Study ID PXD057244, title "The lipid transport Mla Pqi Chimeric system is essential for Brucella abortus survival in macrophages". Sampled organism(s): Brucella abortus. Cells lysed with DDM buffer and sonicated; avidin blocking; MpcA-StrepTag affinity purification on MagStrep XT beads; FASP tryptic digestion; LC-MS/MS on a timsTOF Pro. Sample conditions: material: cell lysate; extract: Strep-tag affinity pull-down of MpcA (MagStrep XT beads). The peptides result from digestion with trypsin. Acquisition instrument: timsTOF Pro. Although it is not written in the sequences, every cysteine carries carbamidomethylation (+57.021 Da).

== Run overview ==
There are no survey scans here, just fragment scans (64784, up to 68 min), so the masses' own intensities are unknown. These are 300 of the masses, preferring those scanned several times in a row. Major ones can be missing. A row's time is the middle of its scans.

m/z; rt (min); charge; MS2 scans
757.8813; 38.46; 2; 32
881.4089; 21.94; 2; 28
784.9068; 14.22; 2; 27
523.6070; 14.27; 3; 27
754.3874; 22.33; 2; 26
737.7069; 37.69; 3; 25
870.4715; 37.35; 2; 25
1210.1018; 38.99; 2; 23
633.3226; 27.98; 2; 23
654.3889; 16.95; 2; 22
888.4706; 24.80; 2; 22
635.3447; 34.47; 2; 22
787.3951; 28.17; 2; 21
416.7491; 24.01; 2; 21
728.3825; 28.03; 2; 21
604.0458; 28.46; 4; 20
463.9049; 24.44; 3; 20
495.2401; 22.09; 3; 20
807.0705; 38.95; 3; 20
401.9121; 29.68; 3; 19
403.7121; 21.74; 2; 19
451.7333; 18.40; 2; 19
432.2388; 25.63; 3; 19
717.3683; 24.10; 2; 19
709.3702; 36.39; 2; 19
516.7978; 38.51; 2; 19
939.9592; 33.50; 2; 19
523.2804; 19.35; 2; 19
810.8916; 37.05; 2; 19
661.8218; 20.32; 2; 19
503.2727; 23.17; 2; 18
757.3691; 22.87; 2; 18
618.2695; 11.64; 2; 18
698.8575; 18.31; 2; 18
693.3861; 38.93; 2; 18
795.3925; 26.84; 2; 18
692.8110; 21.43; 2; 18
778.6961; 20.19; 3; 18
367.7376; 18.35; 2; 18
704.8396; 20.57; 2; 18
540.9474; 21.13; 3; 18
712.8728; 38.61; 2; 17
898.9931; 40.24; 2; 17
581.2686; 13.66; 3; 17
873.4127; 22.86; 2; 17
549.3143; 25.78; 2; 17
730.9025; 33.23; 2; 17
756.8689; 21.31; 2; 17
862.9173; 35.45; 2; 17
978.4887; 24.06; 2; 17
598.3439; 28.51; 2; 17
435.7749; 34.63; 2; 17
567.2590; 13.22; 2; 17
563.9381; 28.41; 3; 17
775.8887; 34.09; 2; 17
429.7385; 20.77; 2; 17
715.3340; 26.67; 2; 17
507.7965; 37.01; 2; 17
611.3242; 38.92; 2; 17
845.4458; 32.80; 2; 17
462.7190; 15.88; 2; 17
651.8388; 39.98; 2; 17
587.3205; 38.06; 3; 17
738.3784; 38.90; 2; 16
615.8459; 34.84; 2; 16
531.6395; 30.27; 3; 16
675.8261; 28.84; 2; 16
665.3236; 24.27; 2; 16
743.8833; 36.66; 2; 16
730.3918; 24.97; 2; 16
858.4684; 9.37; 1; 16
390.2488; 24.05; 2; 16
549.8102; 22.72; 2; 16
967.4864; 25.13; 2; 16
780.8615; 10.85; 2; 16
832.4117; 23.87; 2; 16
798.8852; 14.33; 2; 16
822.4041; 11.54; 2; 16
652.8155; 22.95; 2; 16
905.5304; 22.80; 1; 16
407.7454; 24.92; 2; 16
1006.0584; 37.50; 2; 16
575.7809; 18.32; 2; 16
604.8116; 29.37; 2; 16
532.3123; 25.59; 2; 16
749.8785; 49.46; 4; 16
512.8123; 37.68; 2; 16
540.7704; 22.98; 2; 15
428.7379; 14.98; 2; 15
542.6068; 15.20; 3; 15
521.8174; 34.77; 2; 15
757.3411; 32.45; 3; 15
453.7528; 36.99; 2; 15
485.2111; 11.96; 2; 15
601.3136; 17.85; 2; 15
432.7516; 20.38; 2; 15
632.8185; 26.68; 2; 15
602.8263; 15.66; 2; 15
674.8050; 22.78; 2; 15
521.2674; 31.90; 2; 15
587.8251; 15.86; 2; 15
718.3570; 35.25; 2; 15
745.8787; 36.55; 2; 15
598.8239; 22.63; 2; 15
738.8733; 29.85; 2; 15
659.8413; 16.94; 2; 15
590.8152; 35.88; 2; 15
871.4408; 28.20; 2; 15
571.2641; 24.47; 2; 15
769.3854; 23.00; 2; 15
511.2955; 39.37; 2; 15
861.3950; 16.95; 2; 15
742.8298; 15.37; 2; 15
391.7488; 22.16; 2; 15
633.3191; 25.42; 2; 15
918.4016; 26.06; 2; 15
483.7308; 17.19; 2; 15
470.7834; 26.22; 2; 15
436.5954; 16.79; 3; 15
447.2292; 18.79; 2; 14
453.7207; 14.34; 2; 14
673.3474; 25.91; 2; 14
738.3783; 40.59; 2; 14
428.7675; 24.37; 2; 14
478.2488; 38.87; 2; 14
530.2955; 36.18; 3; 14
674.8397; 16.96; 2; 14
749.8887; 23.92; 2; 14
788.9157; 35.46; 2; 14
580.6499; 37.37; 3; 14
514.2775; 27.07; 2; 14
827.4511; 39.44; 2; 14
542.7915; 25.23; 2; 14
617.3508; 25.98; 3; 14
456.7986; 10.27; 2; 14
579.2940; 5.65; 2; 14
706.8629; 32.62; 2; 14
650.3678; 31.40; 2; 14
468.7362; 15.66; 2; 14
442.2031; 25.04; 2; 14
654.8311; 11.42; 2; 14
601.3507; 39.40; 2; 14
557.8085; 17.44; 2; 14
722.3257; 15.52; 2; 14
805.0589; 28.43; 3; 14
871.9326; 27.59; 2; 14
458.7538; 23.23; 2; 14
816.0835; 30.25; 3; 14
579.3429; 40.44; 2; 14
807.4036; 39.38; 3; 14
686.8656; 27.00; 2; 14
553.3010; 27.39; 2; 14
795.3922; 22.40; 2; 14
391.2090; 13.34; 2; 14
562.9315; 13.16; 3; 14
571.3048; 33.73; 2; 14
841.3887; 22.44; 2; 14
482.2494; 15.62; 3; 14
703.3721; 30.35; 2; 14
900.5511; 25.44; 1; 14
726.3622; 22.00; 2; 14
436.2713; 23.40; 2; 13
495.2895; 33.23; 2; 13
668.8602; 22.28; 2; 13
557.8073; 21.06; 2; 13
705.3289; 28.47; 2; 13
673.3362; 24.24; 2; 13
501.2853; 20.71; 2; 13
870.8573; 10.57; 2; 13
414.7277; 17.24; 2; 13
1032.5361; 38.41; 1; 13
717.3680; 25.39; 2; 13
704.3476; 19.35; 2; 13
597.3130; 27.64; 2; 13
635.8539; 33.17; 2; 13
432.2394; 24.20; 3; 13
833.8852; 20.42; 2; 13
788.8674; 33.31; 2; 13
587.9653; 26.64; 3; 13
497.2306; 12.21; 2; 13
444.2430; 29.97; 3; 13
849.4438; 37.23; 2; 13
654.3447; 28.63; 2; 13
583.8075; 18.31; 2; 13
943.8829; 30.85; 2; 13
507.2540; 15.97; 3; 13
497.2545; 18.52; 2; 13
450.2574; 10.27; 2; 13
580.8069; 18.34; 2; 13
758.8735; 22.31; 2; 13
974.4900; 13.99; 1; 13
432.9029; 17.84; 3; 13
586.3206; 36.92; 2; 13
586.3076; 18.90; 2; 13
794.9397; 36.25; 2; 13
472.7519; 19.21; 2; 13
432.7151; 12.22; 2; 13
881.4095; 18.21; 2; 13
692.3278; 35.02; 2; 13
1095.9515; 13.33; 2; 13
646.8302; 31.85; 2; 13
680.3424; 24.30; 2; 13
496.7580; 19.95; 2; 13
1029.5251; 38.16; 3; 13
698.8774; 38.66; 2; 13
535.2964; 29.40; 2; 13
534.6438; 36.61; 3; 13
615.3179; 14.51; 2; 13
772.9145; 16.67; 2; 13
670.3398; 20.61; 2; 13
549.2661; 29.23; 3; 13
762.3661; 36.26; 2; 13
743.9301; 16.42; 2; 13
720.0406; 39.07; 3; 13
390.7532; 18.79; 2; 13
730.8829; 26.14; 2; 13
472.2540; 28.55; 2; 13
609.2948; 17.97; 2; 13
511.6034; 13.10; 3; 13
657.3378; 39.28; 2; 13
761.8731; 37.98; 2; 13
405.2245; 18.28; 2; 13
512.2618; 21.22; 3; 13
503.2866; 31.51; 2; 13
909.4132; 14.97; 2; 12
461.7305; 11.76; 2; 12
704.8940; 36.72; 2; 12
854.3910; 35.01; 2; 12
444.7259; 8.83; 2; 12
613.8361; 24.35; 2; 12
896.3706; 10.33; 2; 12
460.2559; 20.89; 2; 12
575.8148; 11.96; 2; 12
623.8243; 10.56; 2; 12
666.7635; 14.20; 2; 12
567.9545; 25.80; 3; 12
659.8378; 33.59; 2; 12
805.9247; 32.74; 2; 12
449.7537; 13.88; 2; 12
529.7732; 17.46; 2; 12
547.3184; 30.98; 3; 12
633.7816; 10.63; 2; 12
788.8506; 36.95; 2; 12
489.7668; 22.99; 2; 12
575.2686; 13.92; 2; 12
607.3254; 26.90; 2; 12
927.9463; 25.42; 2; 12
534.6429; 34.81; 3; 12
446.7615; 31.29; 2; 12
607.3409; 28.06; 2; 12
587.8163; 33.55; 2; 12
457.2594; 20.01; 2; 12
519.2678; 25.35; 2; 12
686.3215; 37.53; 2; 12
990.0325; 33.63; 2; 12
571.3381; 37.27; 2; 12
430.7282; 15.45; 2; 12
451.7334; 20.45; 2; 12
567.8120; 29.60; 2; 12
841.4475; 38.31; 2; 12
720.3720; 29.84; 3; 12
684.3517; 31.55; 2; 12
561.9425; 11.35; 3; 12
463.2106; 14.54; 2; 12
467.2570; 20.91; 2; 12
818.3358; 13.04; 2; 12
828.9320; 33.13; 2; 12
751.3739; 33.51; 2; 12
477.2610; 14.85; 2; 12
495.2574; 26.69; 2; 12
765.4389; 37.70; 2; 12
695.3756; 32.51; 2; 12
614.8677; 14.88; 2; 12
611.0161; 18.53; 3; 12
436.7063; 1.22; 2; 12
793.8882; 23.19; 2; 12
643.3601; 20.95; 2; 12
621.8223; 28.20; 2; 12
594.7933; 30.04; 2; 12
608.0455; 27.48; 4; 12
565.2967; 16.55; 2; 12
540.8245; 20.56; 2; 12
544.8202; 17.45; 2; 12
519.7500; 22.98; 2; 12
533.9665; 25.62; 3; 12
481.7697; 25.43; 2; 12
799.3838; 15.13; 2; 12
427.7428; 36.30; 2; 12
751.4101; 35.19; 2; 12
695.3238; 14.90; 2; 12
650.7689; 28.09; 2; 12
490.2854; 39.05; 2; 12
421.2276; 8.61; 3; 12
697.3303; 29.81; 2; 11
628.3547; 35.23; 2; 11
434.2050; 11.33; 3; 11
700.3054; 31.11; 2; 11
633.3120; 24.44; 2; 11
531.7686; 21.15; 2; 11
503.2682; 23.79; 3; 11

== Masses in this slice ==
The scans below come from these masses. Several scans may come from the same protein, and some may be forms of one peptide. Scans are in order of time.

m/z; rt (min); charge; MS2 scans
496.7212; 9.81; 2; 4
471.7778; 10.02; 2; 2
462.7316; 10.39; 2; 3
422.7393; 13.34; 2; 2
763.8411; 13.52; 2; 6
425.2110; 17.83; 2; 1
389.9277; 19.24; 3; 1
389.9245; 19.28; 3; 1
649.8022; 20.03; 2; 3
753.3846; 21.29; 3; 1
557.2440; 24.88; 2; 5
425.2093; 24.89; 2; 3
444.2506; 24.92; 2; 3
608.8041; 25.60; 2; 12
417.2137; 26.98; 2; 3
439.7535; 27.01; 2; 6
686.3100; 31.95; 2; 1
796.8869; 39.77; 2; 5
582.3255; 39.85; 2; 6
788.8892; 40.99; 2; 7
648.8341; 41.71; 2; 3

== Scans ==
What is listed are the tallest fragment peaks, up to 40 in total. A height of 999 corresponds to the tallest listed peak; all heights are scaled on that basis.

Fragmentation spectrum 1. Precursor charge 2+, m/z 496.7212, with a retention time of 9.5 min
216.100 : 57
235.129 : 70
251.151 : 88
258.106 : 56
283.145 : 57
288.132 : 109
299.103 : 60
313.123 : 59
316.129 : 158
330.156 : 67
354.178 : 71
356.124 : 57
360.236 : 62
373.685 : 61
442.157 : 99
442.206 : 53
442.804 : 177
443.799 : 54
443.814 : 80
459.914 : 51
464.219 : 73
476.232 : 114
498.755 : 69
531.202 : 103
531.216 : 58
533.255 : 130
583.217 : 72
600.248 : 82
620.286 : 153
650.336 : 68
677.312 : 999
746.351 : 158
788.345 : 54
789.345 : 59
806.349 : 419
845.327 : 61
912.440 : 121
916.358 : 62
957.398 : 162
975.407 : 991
Leading candidate: WEGSGEAEK [confident]
Source protein: GDP-mannose 4,6-dehydratase (gmd, Q57EK3)
Ions assigned: {"476.232": "y4", "533.255": "y5", "620.286": "y6", "677.312": "y7", "806.349": "y8", "316.129": "b2", "330.156": "y7-H2O(2+)", "788.345": "y8-H2O", "288.132": "a2", "258.106": "int. GEA"}

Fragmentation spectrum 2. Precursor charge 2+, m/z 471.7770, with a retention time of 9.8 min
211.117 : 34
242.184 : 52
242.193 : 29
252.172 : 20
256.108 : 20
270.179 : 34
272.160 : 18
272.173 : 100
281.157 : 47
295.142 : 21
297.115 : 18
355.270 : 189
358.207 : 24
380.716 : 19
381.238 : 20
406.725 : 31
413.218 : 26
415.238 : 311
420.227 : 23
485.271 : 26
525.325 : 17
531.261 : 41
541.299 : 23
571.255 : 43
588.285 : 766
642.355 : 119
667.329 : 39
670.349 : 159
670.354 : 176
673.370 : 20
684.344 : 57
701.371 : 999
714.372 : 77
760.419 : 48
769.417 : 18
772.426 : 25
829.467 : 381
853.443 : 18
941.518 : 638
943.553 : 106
Leading candidate: IKIGNQNR [confident]
Source protein: GDP-mannose 4,6-dehydratase (gmd, Q57EK3)
Ions assigned: {"531.261": "y4", "588.285": "y5", "701.371": "y6", "829.467": "y7", "415.238": "y7(2+)", "242.184": "b2", "355.270": "b3", "571.255": "y5-NH3", "684.344": "y6-NH3", "406.725": "y7-NH3(2+)"}

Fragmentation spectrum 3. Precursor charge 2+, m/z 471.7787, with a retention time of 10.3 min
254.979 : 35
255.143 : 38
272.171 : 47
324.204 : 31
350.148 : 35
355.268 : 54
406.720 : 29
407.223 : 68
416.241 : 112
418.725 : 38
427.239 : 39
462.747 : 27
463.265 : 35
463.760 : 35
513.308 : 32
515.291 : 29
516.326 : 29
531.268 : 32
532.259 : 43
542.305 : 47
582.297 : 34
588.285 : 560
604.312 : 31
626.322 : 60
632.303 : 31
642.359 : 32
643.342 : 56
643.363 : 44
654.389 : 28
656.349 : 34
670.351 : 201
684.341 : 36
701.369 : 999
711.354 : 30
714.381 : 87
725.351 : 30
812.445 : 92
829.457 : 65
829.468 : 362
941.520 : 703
Same precursor as scan 2 and at about the same time. The peaks in common include that scan's b3, y4, y5, y6 and y7.
Leading candidate: IKIGNQNR [confident]
Source protein: GDP-mannose 4,6-dehydratase (gmd, Q57EK3)
Ions assigned: {"531.268": "y4", "588.285": "y5", "701.369": "y6", "829.468": "y7", "355.268": "b3", "654.389": "b6", "684.341": "y6-NH3", "812.445": "y7-NH3", "406.720": "y7-NH3(2+)", "463.265": "parent-NH3(2+)"}

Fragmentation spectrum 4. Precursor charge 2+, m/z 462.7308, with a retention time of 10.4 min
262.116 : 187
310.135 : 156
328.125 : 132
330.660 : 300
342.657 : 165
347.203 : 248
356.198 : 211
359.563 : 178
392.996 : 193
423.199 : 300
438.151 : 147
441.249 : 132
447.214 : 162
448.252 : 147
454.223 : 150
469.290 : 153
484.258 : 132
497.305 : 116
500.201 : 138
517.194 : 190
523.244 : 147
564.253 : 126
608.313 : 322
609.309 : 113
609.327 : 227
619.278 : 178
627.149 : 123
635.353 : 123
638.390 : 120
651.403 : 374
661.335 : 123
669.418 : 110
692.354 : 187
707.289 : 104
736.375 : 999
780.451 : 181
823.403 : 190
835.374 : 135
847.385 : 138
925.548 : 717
Leading candidate: TSQFNTAR [confident]
Source protein: GDP-mannose 4,6-dehydratase (gmd, Q57EK3)
Ions assigned: {"347.203": "y3", "608.313": "y5", "736.375": "y6", "823.403": "y7", "454.223": "parent-NH3(2+)"}

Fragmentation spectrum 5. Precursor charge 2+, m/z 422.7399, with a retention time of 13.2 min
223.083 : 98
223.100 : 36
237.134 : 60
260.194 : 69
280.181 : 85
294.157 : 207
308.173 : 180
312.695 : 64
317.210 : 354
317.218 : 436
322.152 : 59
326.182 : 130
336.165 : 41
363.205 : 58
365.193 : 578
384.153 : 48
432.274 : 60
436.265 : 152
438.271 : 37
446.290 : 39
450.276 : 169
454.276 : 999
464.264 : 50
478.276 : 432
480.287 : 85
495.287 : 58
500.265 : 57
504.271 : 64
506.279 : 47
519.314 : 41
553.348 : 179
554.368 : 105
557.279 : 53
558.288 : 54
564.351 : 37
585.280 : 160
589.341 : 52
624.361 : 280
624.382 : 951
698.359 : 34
Leading candidate: GYAVHGIK [confident]
Source protein: GDP-mannose 4,6-dehydratase (gmd, Q57EK3)
Ions assigned: {"260.194": "y2", "317.218": "y3", "454.276": "y4", "553.348": "y5", "624.382": "y6", "312.695": "y6(2+)", "585.280": "b6", "698.359": "b7", "436.265": "y4-H2O", "557.279": "a6", "237.134": "int. VH", "294.157": "int. VHG", "308.173": "int. AVH", "365.193": "int. AVHG"}

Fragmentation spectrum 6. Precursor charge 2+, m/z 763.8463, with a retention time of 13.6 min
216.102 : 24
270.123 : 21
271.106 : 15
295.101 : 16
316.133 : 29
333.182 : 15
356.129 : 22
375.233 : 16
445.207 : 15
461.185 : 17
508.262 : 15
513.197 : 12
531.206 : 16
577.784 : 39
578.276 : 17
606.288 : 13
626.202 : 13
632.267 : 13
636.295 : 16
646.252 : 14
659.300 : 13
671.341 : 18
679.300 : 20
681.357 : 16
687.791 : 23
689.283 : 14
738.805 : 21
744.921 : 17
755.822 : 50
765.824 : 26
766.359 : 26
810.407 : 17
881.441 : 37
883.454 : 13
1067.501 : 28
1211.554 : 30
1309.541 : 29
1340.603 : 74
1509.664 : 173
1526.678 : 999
Against scan 1, the neutral mass is about 534.25 Da heavier. Recurring here: that scan's b2. Shifted by that mass: scan 1's y5 to 1067.501 (y10 here), y7 to 1211.554 (y12 here), y8 to 1340.603 (y13 here).
Leading candidate: WEGSGEAEKGYDAK [confident]
Source protein: GDP-mannose 4,6-dehydratase (gmd, Q57EK3)
Ions assigned: {"333.182": "y3", "681.357": "y6", "810.407": "y7", "881.441": "y8", "1067.501": "y10", "577.784": "y11(2+)", "1211.554": "y12", "606.288": "y12(2+)", "1340.603": "y13", "316.133": "b2", "646.252": "b6", "1309.541": "b12", "1526.678": "parent"}

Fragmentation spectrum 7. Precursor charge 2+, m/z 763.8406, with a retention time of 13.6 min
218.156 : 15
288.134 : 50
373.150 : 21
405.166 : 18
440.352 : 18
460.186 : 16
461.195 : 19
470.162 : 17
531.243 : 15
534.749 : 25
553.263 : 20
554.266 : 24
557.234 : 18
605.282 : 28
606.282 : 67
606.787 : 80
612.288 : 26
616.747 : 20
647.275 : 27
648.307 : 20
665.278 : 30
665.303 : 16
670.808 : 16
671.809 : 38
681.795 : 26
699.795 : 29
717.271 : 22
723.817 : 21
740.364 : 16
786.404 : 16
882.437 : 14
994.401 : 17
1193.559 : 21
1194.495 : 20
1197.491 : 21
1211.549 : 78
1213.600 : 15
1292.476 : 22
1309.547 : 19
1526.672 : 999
The same precursor as scan 6 and at about the same time. Shared peaks include scan 6's b12, y12 and y12(2+).
Leading candidate: WEGSGEAEKGYDAK [confident]
Source protein: GDP-mannose 4,6-dehydratase (gmd, Q57EK3)
Ions assigned: {"553.263": "y5", "1211.549": "y12", "606.282": "y12(2+)", "670.808": "y13(2+)", "373.150": "b3", "460.186": "b4", "717.271": "b7", "1194.495": "b11", "1309.547": "b12", "1193.559": "y12-H2O", "681.795": "b13-H2O(2+)", "288.134": "a2", "1526.672": "parent", "606.787": "y12(2+)+i"}

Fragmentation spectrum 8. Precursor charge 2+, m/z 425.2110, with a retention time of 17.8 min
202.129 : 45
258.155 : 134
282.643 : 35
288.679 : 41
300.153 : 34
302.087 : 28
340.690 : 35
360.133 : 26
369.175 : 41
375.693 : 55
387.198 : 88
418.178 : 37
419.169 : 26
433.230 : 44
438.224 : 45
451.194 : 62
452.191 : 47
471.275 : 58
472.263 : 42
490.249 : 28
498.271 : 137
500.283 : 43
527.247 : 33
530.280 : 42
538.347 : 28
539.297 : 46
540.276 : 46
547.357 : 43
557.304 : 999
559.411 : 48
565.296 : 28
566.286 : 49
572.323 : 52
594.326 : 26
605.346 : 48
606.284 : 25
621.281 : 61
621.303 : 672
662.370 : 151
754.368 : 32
Leading candidate: DIGIEM(ox)R [fairly confident]
Source protein: GDP-mannose 4,6-dehydratase (gmd, Q57EK3)
Ions assigned: {"451.194": "y3", "282.643": "y4(2+)", "621.303": "y5", "258.155": "y2-CH4SO", "387.198": "y3-CH4SO", "500.283": "y4-CH4SO", "557.304": "y5-CH4SO"}

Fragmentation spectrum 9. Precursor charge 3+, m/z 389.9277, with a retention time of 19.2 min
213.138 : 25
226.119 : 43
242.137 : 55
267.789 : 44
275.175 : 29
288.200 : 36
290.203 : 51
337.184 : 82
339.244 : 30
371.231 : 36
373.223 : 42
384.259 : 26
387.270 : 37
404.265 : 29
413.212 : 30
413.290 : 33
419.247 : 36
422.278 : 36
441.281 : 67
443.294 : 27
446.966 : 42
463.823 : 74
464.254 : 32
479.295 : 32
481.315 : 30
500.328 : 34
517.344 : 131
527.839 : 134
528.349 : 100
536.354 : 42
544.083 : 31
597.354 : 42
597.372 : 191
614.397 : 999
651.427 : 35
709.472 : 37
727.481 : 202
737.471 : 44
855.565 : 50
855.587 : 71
Leading candidate: LGAAKLPIKTR [fairly confident]
Source protein: Large ribosomal subunit protein uL16 (rplP, P0C0Z3)
Ions assigned: {"404.265": "y3", "517.344": "y4", "614.397": "y5", "727.481": "y6", "527.839": "y10(2+)", "441.281": "b5", "597.372": "y5-NH3", "709.472": "y6-H2O", "536.354": "b6-H2O", "413.290": "a5", "384.259": "int. AAKL"}

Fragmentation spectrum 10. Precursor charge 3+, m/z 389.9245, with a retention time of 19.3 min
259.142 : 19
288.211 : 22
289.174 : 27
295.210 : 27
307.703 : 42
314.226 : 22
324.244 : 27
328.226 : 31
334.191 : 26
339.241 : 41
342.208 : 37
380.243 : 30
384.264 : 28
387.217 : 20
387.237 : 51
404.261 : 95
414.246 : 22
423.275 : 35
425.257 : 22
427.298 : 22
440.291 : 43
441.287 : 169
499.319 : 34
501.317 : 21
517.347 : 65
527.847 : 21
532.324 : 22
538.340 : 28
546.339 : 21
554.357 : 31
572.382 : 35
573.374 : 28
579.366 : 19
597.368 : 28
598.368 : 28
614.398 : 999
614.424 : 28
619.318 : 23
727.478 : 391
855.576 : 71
Same precursor as scan 9 and at about the same time. Recurring here: scan 9's b5, y3, y4, y5, y6 and y10(2+).
Leading candidate: LGAAKLPIKTR [confident]
Source protein: Large ribosomal subunit protein uL16 (rplP, P0C0Z3)
Ions assigned: {"404.261": "y3", "517.347": "y4", "614.398": "y5", "307.703": "y5(2+)", "727.478": "y6", "855.576": "y7", "527.847": "y10(2+)", "441.287": "b5", "554.357": "b6", "259.142": "y2-NH3", "387.237": "y3-NH3", "597.368": "y5-NH3", "423.275": "b5-H2O", "339.241": "int. KLP"}

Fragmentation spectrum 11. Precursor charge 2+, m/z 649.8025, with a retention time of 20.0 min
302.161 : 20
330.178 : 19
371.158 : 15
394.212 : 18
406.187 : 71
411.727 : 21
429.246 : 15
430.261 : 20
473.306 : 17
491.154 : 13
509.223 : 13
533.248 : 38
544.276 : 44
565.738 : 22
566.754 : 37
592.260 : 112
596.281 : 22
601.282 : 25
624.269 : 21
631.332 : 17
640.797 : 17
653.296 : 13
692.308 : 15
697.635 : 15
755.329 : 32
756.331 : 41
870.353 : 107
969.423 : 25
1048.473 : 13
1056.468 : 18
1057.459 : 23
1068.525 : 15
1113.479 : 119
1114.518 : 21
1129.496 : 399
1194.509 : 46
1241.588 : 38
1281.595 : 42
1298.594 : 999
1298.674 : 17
Leading candidate: GKGSVDYWACR [confident]
Source protein: Large ribosomal subunit protein uL16 (rplP, P0C0Z3)
Ions assigned: {"406.187": "y3", "592.260": "y4", "755.329": "y5", "870.353": "y6", "969.423": "y7", "1056.468": "y8", "1113.479": "y9", "1241.588": "y10", "330.178": "b4", "429.246": "b5", "544.276": "b6", "640.797": "parent-H2O(2+)", "1298.594": "parent"}

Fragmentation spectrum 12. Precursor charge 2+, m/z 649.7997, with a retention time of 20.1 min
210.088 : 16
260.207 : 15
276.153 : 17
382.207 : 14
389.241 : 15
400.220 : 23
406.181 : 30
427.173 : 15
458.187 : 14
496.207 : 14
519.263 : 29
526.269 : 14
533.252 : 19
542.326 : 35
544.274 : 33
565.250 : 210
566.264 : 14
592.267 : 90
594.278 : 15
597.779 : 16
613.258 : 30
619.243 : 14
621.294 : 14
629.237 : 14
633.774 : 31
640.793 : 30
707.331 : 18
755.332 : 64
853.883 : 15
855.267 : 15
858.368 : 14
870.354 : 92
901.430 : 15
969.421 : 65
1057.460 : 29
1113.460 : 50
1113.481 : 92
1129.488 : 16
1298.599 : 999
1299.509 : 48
Same precursor as scan 11 and at about the same time. The peaks in common include scan 11's b6, y3, y4, y5, y6, y7 and y9.
Leading candidate: GKGSVDYWACR [confident]
Source protein: Large ribosomal subunit protein uL16 (rplP, P0C0Z3)
Ions assigned: {"406.181": "y3", "592.267": "y4", "755.332": "y5", "870.354": "y6", "969.421": "y7", "1113.481": "y9", "621.294": "y10(2+)", "544.274": "b6", "707.331": "b7", "427.173": "y6-NH3(2+)", "526.269": "b6-H2O", "640.793": "parent-H2O(2+)", "1298.599": "parent"}

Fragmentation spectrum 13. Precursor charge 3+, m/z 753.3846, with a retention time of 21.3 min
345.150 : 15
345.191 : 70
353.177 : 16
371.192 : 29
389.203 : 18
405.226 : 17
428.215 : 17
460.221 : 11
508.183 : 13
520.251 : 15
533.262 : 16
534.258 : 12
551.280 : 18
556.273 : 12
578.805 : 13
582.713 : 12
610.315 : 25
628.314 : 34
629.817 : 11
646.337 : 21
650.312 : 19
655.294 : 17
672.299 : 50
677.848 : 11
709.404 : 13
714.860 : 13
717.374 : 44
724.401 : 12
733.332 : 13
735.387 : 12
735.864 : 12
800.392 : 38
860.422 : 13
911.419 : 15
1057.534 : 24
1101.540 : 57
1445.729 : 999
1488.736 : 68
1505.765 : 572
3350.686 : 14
Leading candidate: VGEEEQVLDIERARLTEDR picked at isotope +1 [doubtful]
Source protein: Uncharacterized protein (BruAb1_0934, Q57DI6), if the peptide is right
Ions assigned: {"735.387": "y12-NH3(2+)"}

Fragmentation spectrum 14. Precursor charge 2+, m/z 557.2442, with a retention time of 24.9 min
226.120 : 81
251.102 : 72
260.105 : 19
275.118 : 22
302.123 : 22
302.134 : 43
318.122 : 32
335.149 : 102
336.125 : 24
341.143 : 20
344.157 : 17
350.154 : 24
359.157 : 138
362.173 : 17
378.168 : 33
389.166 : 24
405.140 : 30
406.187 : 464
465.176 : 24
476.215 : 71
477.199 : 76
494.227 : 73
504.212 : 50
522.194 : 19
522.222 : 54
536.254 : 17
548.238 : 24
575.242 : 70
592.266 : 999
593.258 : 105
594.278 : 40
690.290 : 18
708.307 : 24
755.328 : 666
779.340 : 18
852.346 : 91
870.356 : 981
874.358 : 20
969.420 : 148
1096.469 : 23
Compared with scan 12, the neutral mass is about 185.11 Da lighter. The peaks in common include scan 12's y3, y4, y5, y6 and y7. Moved by the same mass: that scan's b6 to 359.157 (b4 here), b7 to 522.222 (b5 here).
Leading candidate: GSVDYWACR [confident]
Source protein: Large ribosomal subunit protein uL16 (rplP, P0C0Z3)
Ions assigned: {"335.149": "y2", "406.187": "y3", "592.266": "y4", "755.328": "y5", "378.168": "y5(2+)", "870.356": "y6", "969.420": "y7", "359.157": "b4", "522.222": "b5", "708.307": "b6", "779.340": "b7", "318.122": "y2-NH3", "389.166": "y3-NH3", "575.242": "y4-NH3", "852.346": "y6-H2O", "476.215": "y7-H2O(2+)", "226.120": "b3-H2O", "341.143": "b4-H2O", "504.212": "b5-H2O", "690.290": "b6-H2O", "494.227": "a5", "548.238": "parent-H2O(2+)", "302.134": "int. SVD", "465.176": "int. DYW"}

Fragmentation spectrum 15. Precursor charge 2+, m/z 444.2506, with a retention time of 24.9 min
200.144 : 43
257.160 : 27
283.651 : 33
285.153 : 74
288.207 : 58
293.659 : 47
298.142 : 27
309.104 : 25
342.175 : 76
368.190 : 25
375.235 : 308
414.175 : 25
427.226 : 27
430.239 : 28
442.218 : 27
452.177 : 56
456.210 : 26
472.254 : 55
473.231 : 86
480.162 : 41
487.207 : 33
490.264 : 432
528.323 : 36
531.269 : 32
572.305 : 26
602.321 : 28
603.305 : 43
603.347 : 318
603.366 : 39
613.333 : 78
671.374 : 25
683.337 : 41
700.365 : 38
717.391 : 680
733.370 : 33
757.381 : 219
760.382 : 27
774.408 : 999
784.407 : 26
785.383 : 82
Leading candidate: LGNLDSLR [confident]
Source protein: GDP-mannose 4,6-dehydratase (gmd, Q57EK3)
Ions assigned: {"288.207": "y2", "375.235": "y3", "490.264": "y4", "603.347": "y5", "717.391": "y6", "774.408": "y7", "285.153": "b3", "472.254": "y4-H2O", "473.231": "y4-NH3", "293.659": "y5-NH3(2+)", "700.365": "y6-NH3", "757.381": "y7-NH3", "257.160": "a3"}

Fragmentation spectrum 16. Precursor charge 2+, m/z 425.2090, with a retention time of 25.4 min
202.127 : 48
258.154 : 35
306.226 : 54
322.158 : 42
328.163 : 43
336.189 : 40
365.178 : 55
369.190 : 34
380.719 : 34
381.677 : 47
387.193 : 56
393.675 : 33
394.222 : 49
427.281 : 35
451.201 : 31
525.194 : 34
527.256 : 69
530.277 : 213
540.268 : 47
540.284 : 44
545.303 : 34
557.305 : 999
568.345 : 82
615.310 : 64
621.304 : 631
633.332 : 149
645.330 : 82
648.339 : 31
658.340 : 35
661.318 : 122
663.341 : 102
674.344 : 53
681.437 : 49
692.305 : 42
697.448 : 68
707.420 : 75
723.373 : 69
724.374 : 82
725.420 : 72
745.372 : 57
Leading candidate: DIGIEM(ox)R [fairly confident]
Source protein: GDP-mannose 4,6-dehydratase (gmd, Q57EK3)
Ions assigned: {"322.158": "y2", "451.201": "y3", "621.304": "y5", "258.154": "y2-CH4SO", "557.305": "y5-CH4SO"}

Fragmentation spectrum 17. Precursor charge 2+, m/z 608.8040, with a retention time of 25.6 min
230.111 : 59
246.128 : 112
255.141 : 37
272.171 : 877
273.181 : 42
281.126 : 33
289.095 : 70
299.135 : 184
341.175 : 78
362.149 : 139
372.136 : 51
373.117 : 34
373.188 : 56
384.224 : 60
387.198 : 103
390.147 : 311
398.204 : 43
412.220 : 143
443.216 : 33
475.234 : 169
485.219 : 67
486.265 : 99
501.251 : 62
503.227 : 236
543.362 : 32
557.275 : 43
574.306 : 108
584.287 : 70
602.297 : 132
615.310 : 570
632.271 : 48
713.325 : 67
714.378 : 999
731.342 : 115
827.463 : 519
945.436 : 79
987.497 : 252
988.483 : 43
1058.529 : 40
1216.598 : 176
Leading candidate: TGACIVEVDPR [confident]
Source protein: GDP-mannose 4,6-dehydratase (gmd, Q57EK3)
Ions assigned: {"272.171": "y2", "387.198": "y3", "486.265": "y4", "615.310": "y5", "714.378": "y6", "827.463": "y7", "987.497": "y8", "1058.529": "y9", "230.111": "b3", "390.147": "b4", "503.227": "b5", "602.297": "b6", "731.342": "b7", "945.436": "b9", "372.136": "b4-H2O", "485.219": "b5-H2O", "584.287": "b6-H2O", "713.325": "b7-H2O", "362.149": "a4", "475.234": "a5", "574.306": "a6", "1216.598": "parent", "289.095": "int. GAC", "373.188": "int. CIV", "443.216": "int. VEVD"}

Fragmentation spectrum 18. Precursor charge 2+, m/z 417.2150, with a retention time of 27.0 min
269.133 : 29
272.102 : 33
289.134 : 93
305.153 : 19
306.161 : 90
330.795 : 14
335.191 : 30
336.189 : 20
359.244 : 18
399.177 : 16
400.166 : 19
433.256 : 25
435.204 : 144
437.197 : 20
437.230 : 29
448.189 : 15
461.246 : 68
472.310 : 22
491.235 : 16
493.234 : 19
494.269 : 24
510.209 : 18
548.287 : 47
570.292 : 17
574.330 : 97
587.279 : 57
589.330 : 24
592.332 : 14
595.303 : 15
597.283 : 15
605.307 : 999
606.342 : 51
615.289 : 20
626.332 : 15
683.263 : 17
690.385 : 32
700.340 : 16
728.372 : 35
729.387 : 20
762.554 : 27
Against scan 16, this peptide measures about 15.99 Da lighter. Moved by the same mass: scan 16's y2 to 306.161, y3 to 435.204, y5 to 605.307.
Leading candidate: DIGIEMR [confident]
Source protein: GDP-mannose 4,6-dehydratase (gmd, Q57EK3)
Ions assigned: {"306.161": "y2", "435.204": "y3", "548.287": "y4", "605.307": "y5", "289.134": "y2-NH3"}

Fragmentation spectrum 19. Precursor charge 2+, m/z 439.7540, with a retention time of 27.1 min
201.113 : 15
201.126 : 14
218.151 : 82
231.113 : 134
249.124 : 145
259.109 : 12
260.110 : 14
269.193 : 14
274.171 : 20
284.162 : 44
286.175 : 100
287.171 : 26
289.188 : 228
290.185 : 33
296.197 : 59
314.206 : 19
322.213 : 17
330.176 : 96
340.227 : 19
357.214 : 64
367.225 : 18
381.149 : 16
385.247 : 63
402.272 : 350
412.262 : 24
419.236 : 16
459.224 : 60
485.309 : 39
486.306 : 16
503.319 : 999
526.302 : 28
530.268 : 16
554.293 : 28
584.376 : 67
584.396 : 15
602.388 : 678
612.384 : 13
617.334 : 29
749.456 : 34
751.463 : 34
Leading candidate: EFVTLAAK [confident]
Source protein: GDP-mannose 4,6-dehydratase (gmd, Q57EK3)
Ions assigned: {"218.151": "y2", "289.188": "y3", "402.272": "y4", "503.319": "y5", "602.388": "y6", "749.456": "y7", "201.126": "y2-NH3", "385.247": "y4-NH3", "485.309": "y5-H2O", "584.376": "y6-H2O", "259.109": "b2-H2O", "459.224": "b4-H2O", "249.124": "a2", "286.175": "int. TLA", "296.197": "int. VTL-H2O", "314.206": "int. VTL", "357.214": "int. TLAA"}

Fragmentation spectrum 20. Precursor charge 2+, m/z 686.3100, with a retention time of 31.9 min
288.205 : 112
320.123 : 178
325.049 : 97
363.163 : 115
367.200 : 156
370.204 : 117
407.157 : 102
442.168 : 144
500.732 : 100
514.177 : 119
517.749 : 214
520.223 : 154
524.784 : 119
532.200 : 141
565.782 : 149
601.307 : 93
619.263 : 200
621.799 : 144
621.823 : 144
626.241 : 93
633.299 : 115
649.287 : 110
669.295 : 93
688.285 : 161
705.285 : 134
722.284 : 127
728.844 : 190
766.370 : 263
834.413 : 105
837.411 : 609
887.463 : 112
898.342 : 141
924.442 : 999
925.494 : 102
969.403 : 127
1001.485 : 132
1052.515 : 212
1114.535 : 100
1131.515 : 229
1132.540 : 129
Leading candidate: GDFQSADFSEIR [fairly confident]
Source protein: Uncharacterized protein (BruAb1_0934, Q57DI6)
Ions assigned: {"288.205": "y2", "766.370": "y6", "837.411": "y7", "924.442": "y8", "1052.515": "y9", "320.123": "b3", "517.749": "y9-H2O(2+)", "649.287": "y11-NH3(2+)"}

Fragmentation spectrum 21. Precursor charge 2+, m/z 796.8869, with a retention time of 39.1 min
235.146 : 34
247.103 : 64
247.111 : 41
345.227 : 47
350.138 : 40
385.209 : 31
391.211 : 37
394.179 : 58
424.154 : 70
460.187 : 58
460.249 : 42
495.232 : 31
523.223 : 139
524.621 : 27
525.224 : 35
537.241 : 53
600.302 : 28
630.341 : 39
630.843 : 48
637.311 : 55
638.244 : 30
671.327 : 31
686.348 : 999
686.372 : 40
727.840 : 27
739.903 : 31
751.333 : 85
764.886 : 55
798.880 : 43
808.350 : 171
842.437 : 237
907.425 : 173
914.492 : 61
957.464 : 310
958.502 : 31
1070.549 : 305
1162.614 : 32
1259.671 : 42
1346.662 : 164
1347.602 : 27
Leading candidate: VM(ox)FELDGVPEDVAR [confident]
Source protein: Large ribosomal subunit protein uL16 (rplP, P0C0Z3)
Ions assigned: {"345.227": "y3", "460.249": "y4", "686.348": "y6", "842.437": "y8", "957.464": "y9", "1070.549": "y10", "600.302": "y11(2+)", "1346.662": "y12", "247.111": "b2", "394.179": "b3", "523.223": "b4", "751.333": "b6", "808.350": "b7", "907.425": "b8", "1347.602": "b12", "764.886": "parent-CH4SO(2+)", "385.209": "int. LDGV", "424.154": "int. M(ox)FE", "537.241": "int. M(ox)FEL"}

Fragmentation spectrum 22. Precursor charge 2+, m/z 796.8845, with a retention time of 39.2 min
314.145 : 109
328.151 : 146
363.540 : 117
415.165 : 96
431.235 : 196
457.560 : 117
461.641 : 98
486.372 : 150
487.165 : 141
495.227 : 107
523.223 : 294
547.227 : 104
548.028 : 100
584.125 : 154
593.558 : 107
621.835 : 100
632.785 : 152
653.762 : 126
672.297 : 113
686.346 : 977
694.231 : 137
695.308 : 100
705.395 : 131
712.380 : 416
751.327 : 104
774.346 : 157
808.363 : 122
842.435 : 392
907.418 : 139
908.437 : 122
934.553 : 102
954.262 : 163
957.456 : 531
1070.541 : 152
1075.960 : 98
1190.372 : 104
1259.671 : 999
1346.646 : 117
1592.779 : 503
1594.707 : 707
The same precursor as scan 21 and at about the same time. Recurring here: that scan's b6, b7, b8, y6, y8, y9, y10 and y12.
Leading candidate: VM(ox)FELDGVPEDVAR [fairly confident]
Source protein: Large ribosomal subunit protein uL16 (rplP, P0C0Z3)
Ions assigned: {"686.346": "y6", "842.435": "y8", "957.456": "y9", "1070.541": "y10", "1346.646": "y12", "523.223": "b4", "751.327": "b6", "808.363": "b7", "907.418": "b8", "495.227": "a4"}

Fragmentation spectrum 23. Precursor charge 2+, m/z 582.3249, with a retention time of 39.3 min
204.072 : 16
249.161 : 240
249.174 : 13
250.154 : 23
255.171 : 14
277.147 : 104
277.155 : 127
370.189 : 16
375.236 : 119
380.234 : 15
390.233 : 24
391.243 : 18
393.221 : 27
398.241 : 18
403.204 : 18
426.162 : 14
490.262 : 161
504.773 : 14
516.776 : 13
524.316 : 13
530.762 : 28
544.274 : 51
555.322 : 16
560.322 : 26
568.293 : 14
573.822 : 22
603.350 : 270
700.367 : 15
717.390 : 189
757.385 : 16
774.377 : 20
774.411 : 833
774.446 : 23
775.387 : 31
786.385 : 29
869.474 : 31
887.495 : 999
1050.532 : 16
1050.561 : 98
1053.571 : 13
Compared with scan 15, this peptide measures about 276.15 Da heavier. Shared peaks include scan 15's y3, y4, y5, y6 and y7.
Leading candidate: LYLGNLDSLR [confident]
Source protein: GDP-mannose 4,6-dehydratase (gmd, Q57EK3)
Ions assigned: {"375.236": "y3", "490.262": "y4", "603.350": "y5", "717.390": "y6", "774.411": "y7", "887.495": "y8", "1050.561": "y9", "277.155": "b2", "700.367": "y6-NH3", "757.385": "y7-NH3", "516.776": "y9-H2O(2+)", "544.274": "b5-NH3", "249.161": "a2", "398.241": "int. LGNL"}

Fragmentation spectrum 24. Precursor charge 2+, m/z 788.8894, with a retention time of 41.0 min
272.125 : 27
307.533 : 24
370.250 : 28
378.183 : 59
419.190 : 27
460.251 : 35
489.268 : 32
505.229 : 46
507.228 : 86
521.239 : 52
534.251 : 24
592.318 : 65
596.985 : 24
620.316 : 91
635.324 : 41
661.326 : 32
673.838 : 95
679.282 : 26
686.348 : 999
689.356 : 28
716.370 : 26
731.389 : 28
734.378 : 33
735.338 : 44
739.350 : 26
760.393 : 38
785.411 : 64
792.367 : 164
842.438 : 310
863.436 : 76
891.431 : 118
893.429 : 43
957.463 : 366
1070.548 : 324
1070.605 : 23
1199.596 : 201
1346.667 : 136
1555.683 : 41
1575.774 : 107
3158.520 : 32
Against scan 22, the neutral mass is about 15.99 Da lighter. Recurring here: scan 22's y6, y8, y9, y10 and y12. Shifted by that mass: that scan's b4 to 507.228, b6 to 735.338, b7 to 792.367, b8 to 891.431.
Leading candidate: VMFELDGVPEDVAR [confident]
Source protein: Large ribosomal subunit protein uL16 (rplP, P0C0Z3)
Ions assigned: {"460.251": "y4", "686.348": "y6", "785.411": "y7", "842.438": "y8", "957.463": "y9", "1070.548": "y10", "1199.596": "y11", "1346.667": "y12", "673.838": "y12(2+)", "739.350": "y13(2+)", "378.183": "b3", "507.228": "b4", "620.316": "b5", "735.338": "b6", "792.367": "b7", "891.431": "b8", "592.318": "a5", "863.436": "a8", "272.125": "int. DGV", "505.229": "int. FELD"}

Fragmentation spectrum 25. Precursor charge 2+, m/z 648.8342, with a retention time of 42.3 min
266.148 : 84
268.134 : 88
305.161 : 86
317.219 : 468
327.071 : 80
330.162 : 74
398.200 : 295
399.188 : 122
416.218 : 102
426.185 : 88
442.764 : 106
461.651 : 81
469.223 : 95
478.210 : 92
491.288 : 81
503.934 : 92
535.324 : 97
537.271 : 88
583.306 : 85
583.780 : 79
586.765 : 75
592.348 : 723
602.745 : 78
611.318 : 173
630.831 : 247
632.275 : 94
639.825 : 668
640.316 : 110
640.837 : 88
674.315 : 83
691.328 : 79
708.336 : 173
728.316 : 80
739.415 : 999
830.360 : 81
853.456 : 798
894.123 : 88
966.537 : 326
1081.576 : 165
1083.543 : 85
Leading candidate: GGTDLNFGAFGLK [confident]
Source protein: Large ribosomal subunit protein uL16 (rplP, P0C0Z3)
Ions assigned: {"317.219": "y3", "535.324": "y5", "592.348": "y6", "739.415": "y7", "853.456": "y8", "966.537": "y9", "1081.576": "y10", "583.306": "y11-NH3(2+)", "611.318": "y12-H2O(2+)", "639.825": "parent-H2O(2+)", "640.316": "parent-NH3(2+)"}

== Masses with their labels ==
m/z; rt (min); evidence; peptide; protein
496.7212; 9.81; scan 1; WEGSGEAEK; gmd
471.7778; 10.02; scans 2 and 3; IKIGNQNR; gmd
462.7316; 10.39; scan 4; TSQFNTAR; gmd
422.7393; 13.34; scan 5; GYAVHGIK; gmd
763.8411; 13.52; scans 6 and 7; WEGSGEAEKGYDAK; gmd
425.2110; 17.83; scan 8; DIGIEM(ox)R; gmd
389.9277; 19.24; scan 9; LGAAKLPIKTR; rplP
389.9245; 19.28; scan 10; LGAAKLPIKTR; rplP
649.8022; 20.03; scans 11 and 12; GKGSVDYWACR; rplP
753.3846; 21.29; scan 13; VGEEEQVLDIERARLTEDR picked at isotope +1 (only a guess); Uncharacterized protein (Q57DI6), if the peptide is right
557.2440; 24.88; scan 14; GSVDYWACR; rplP
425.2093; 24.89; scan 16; DIGIEM(ox)R; gmd
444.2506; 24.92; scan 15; LGNLDSLR; gmd
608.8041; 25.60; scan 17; TGACIVEVDPR; gmd
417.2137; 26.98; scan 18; DIGIEMR; gmd
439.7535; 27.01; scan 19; EFVTLAAK; gmd
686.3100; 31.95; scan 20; GDFQSADFSEIR; Uncharacterized protein (Q57DI6)
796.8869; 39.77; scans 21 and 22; VM(ox)FELDGVPEDVAR; rplP
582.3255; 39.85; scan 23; LYLGNLDSLR; gmd
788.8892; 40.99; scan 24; VMFELDGVPEDVAR; rplP
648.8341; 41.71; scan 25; GGTDLNFGAFGLK; rplP

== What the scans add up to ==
- Scans 1, 2, 3, 4, 5, 6, 7, 8, 15, 16, 17, 18, 19 and 23: 10 peptides of GDP-mannose 4,6-dehydratase (gmd, Q57EK3). These scans cover residues 26-33, 36-43, 208-225 and 261-300 of its 362 residues.
- Scans 9, 10, 11, 12, 14, 21, 22, 24 and 25: 5 peptides of Large ribosomal subunit protein uL16 (rplP, P0C0Z3). These scans cover residues 23-35, 86-96, 102-115 and 120-130 of its 137 residues.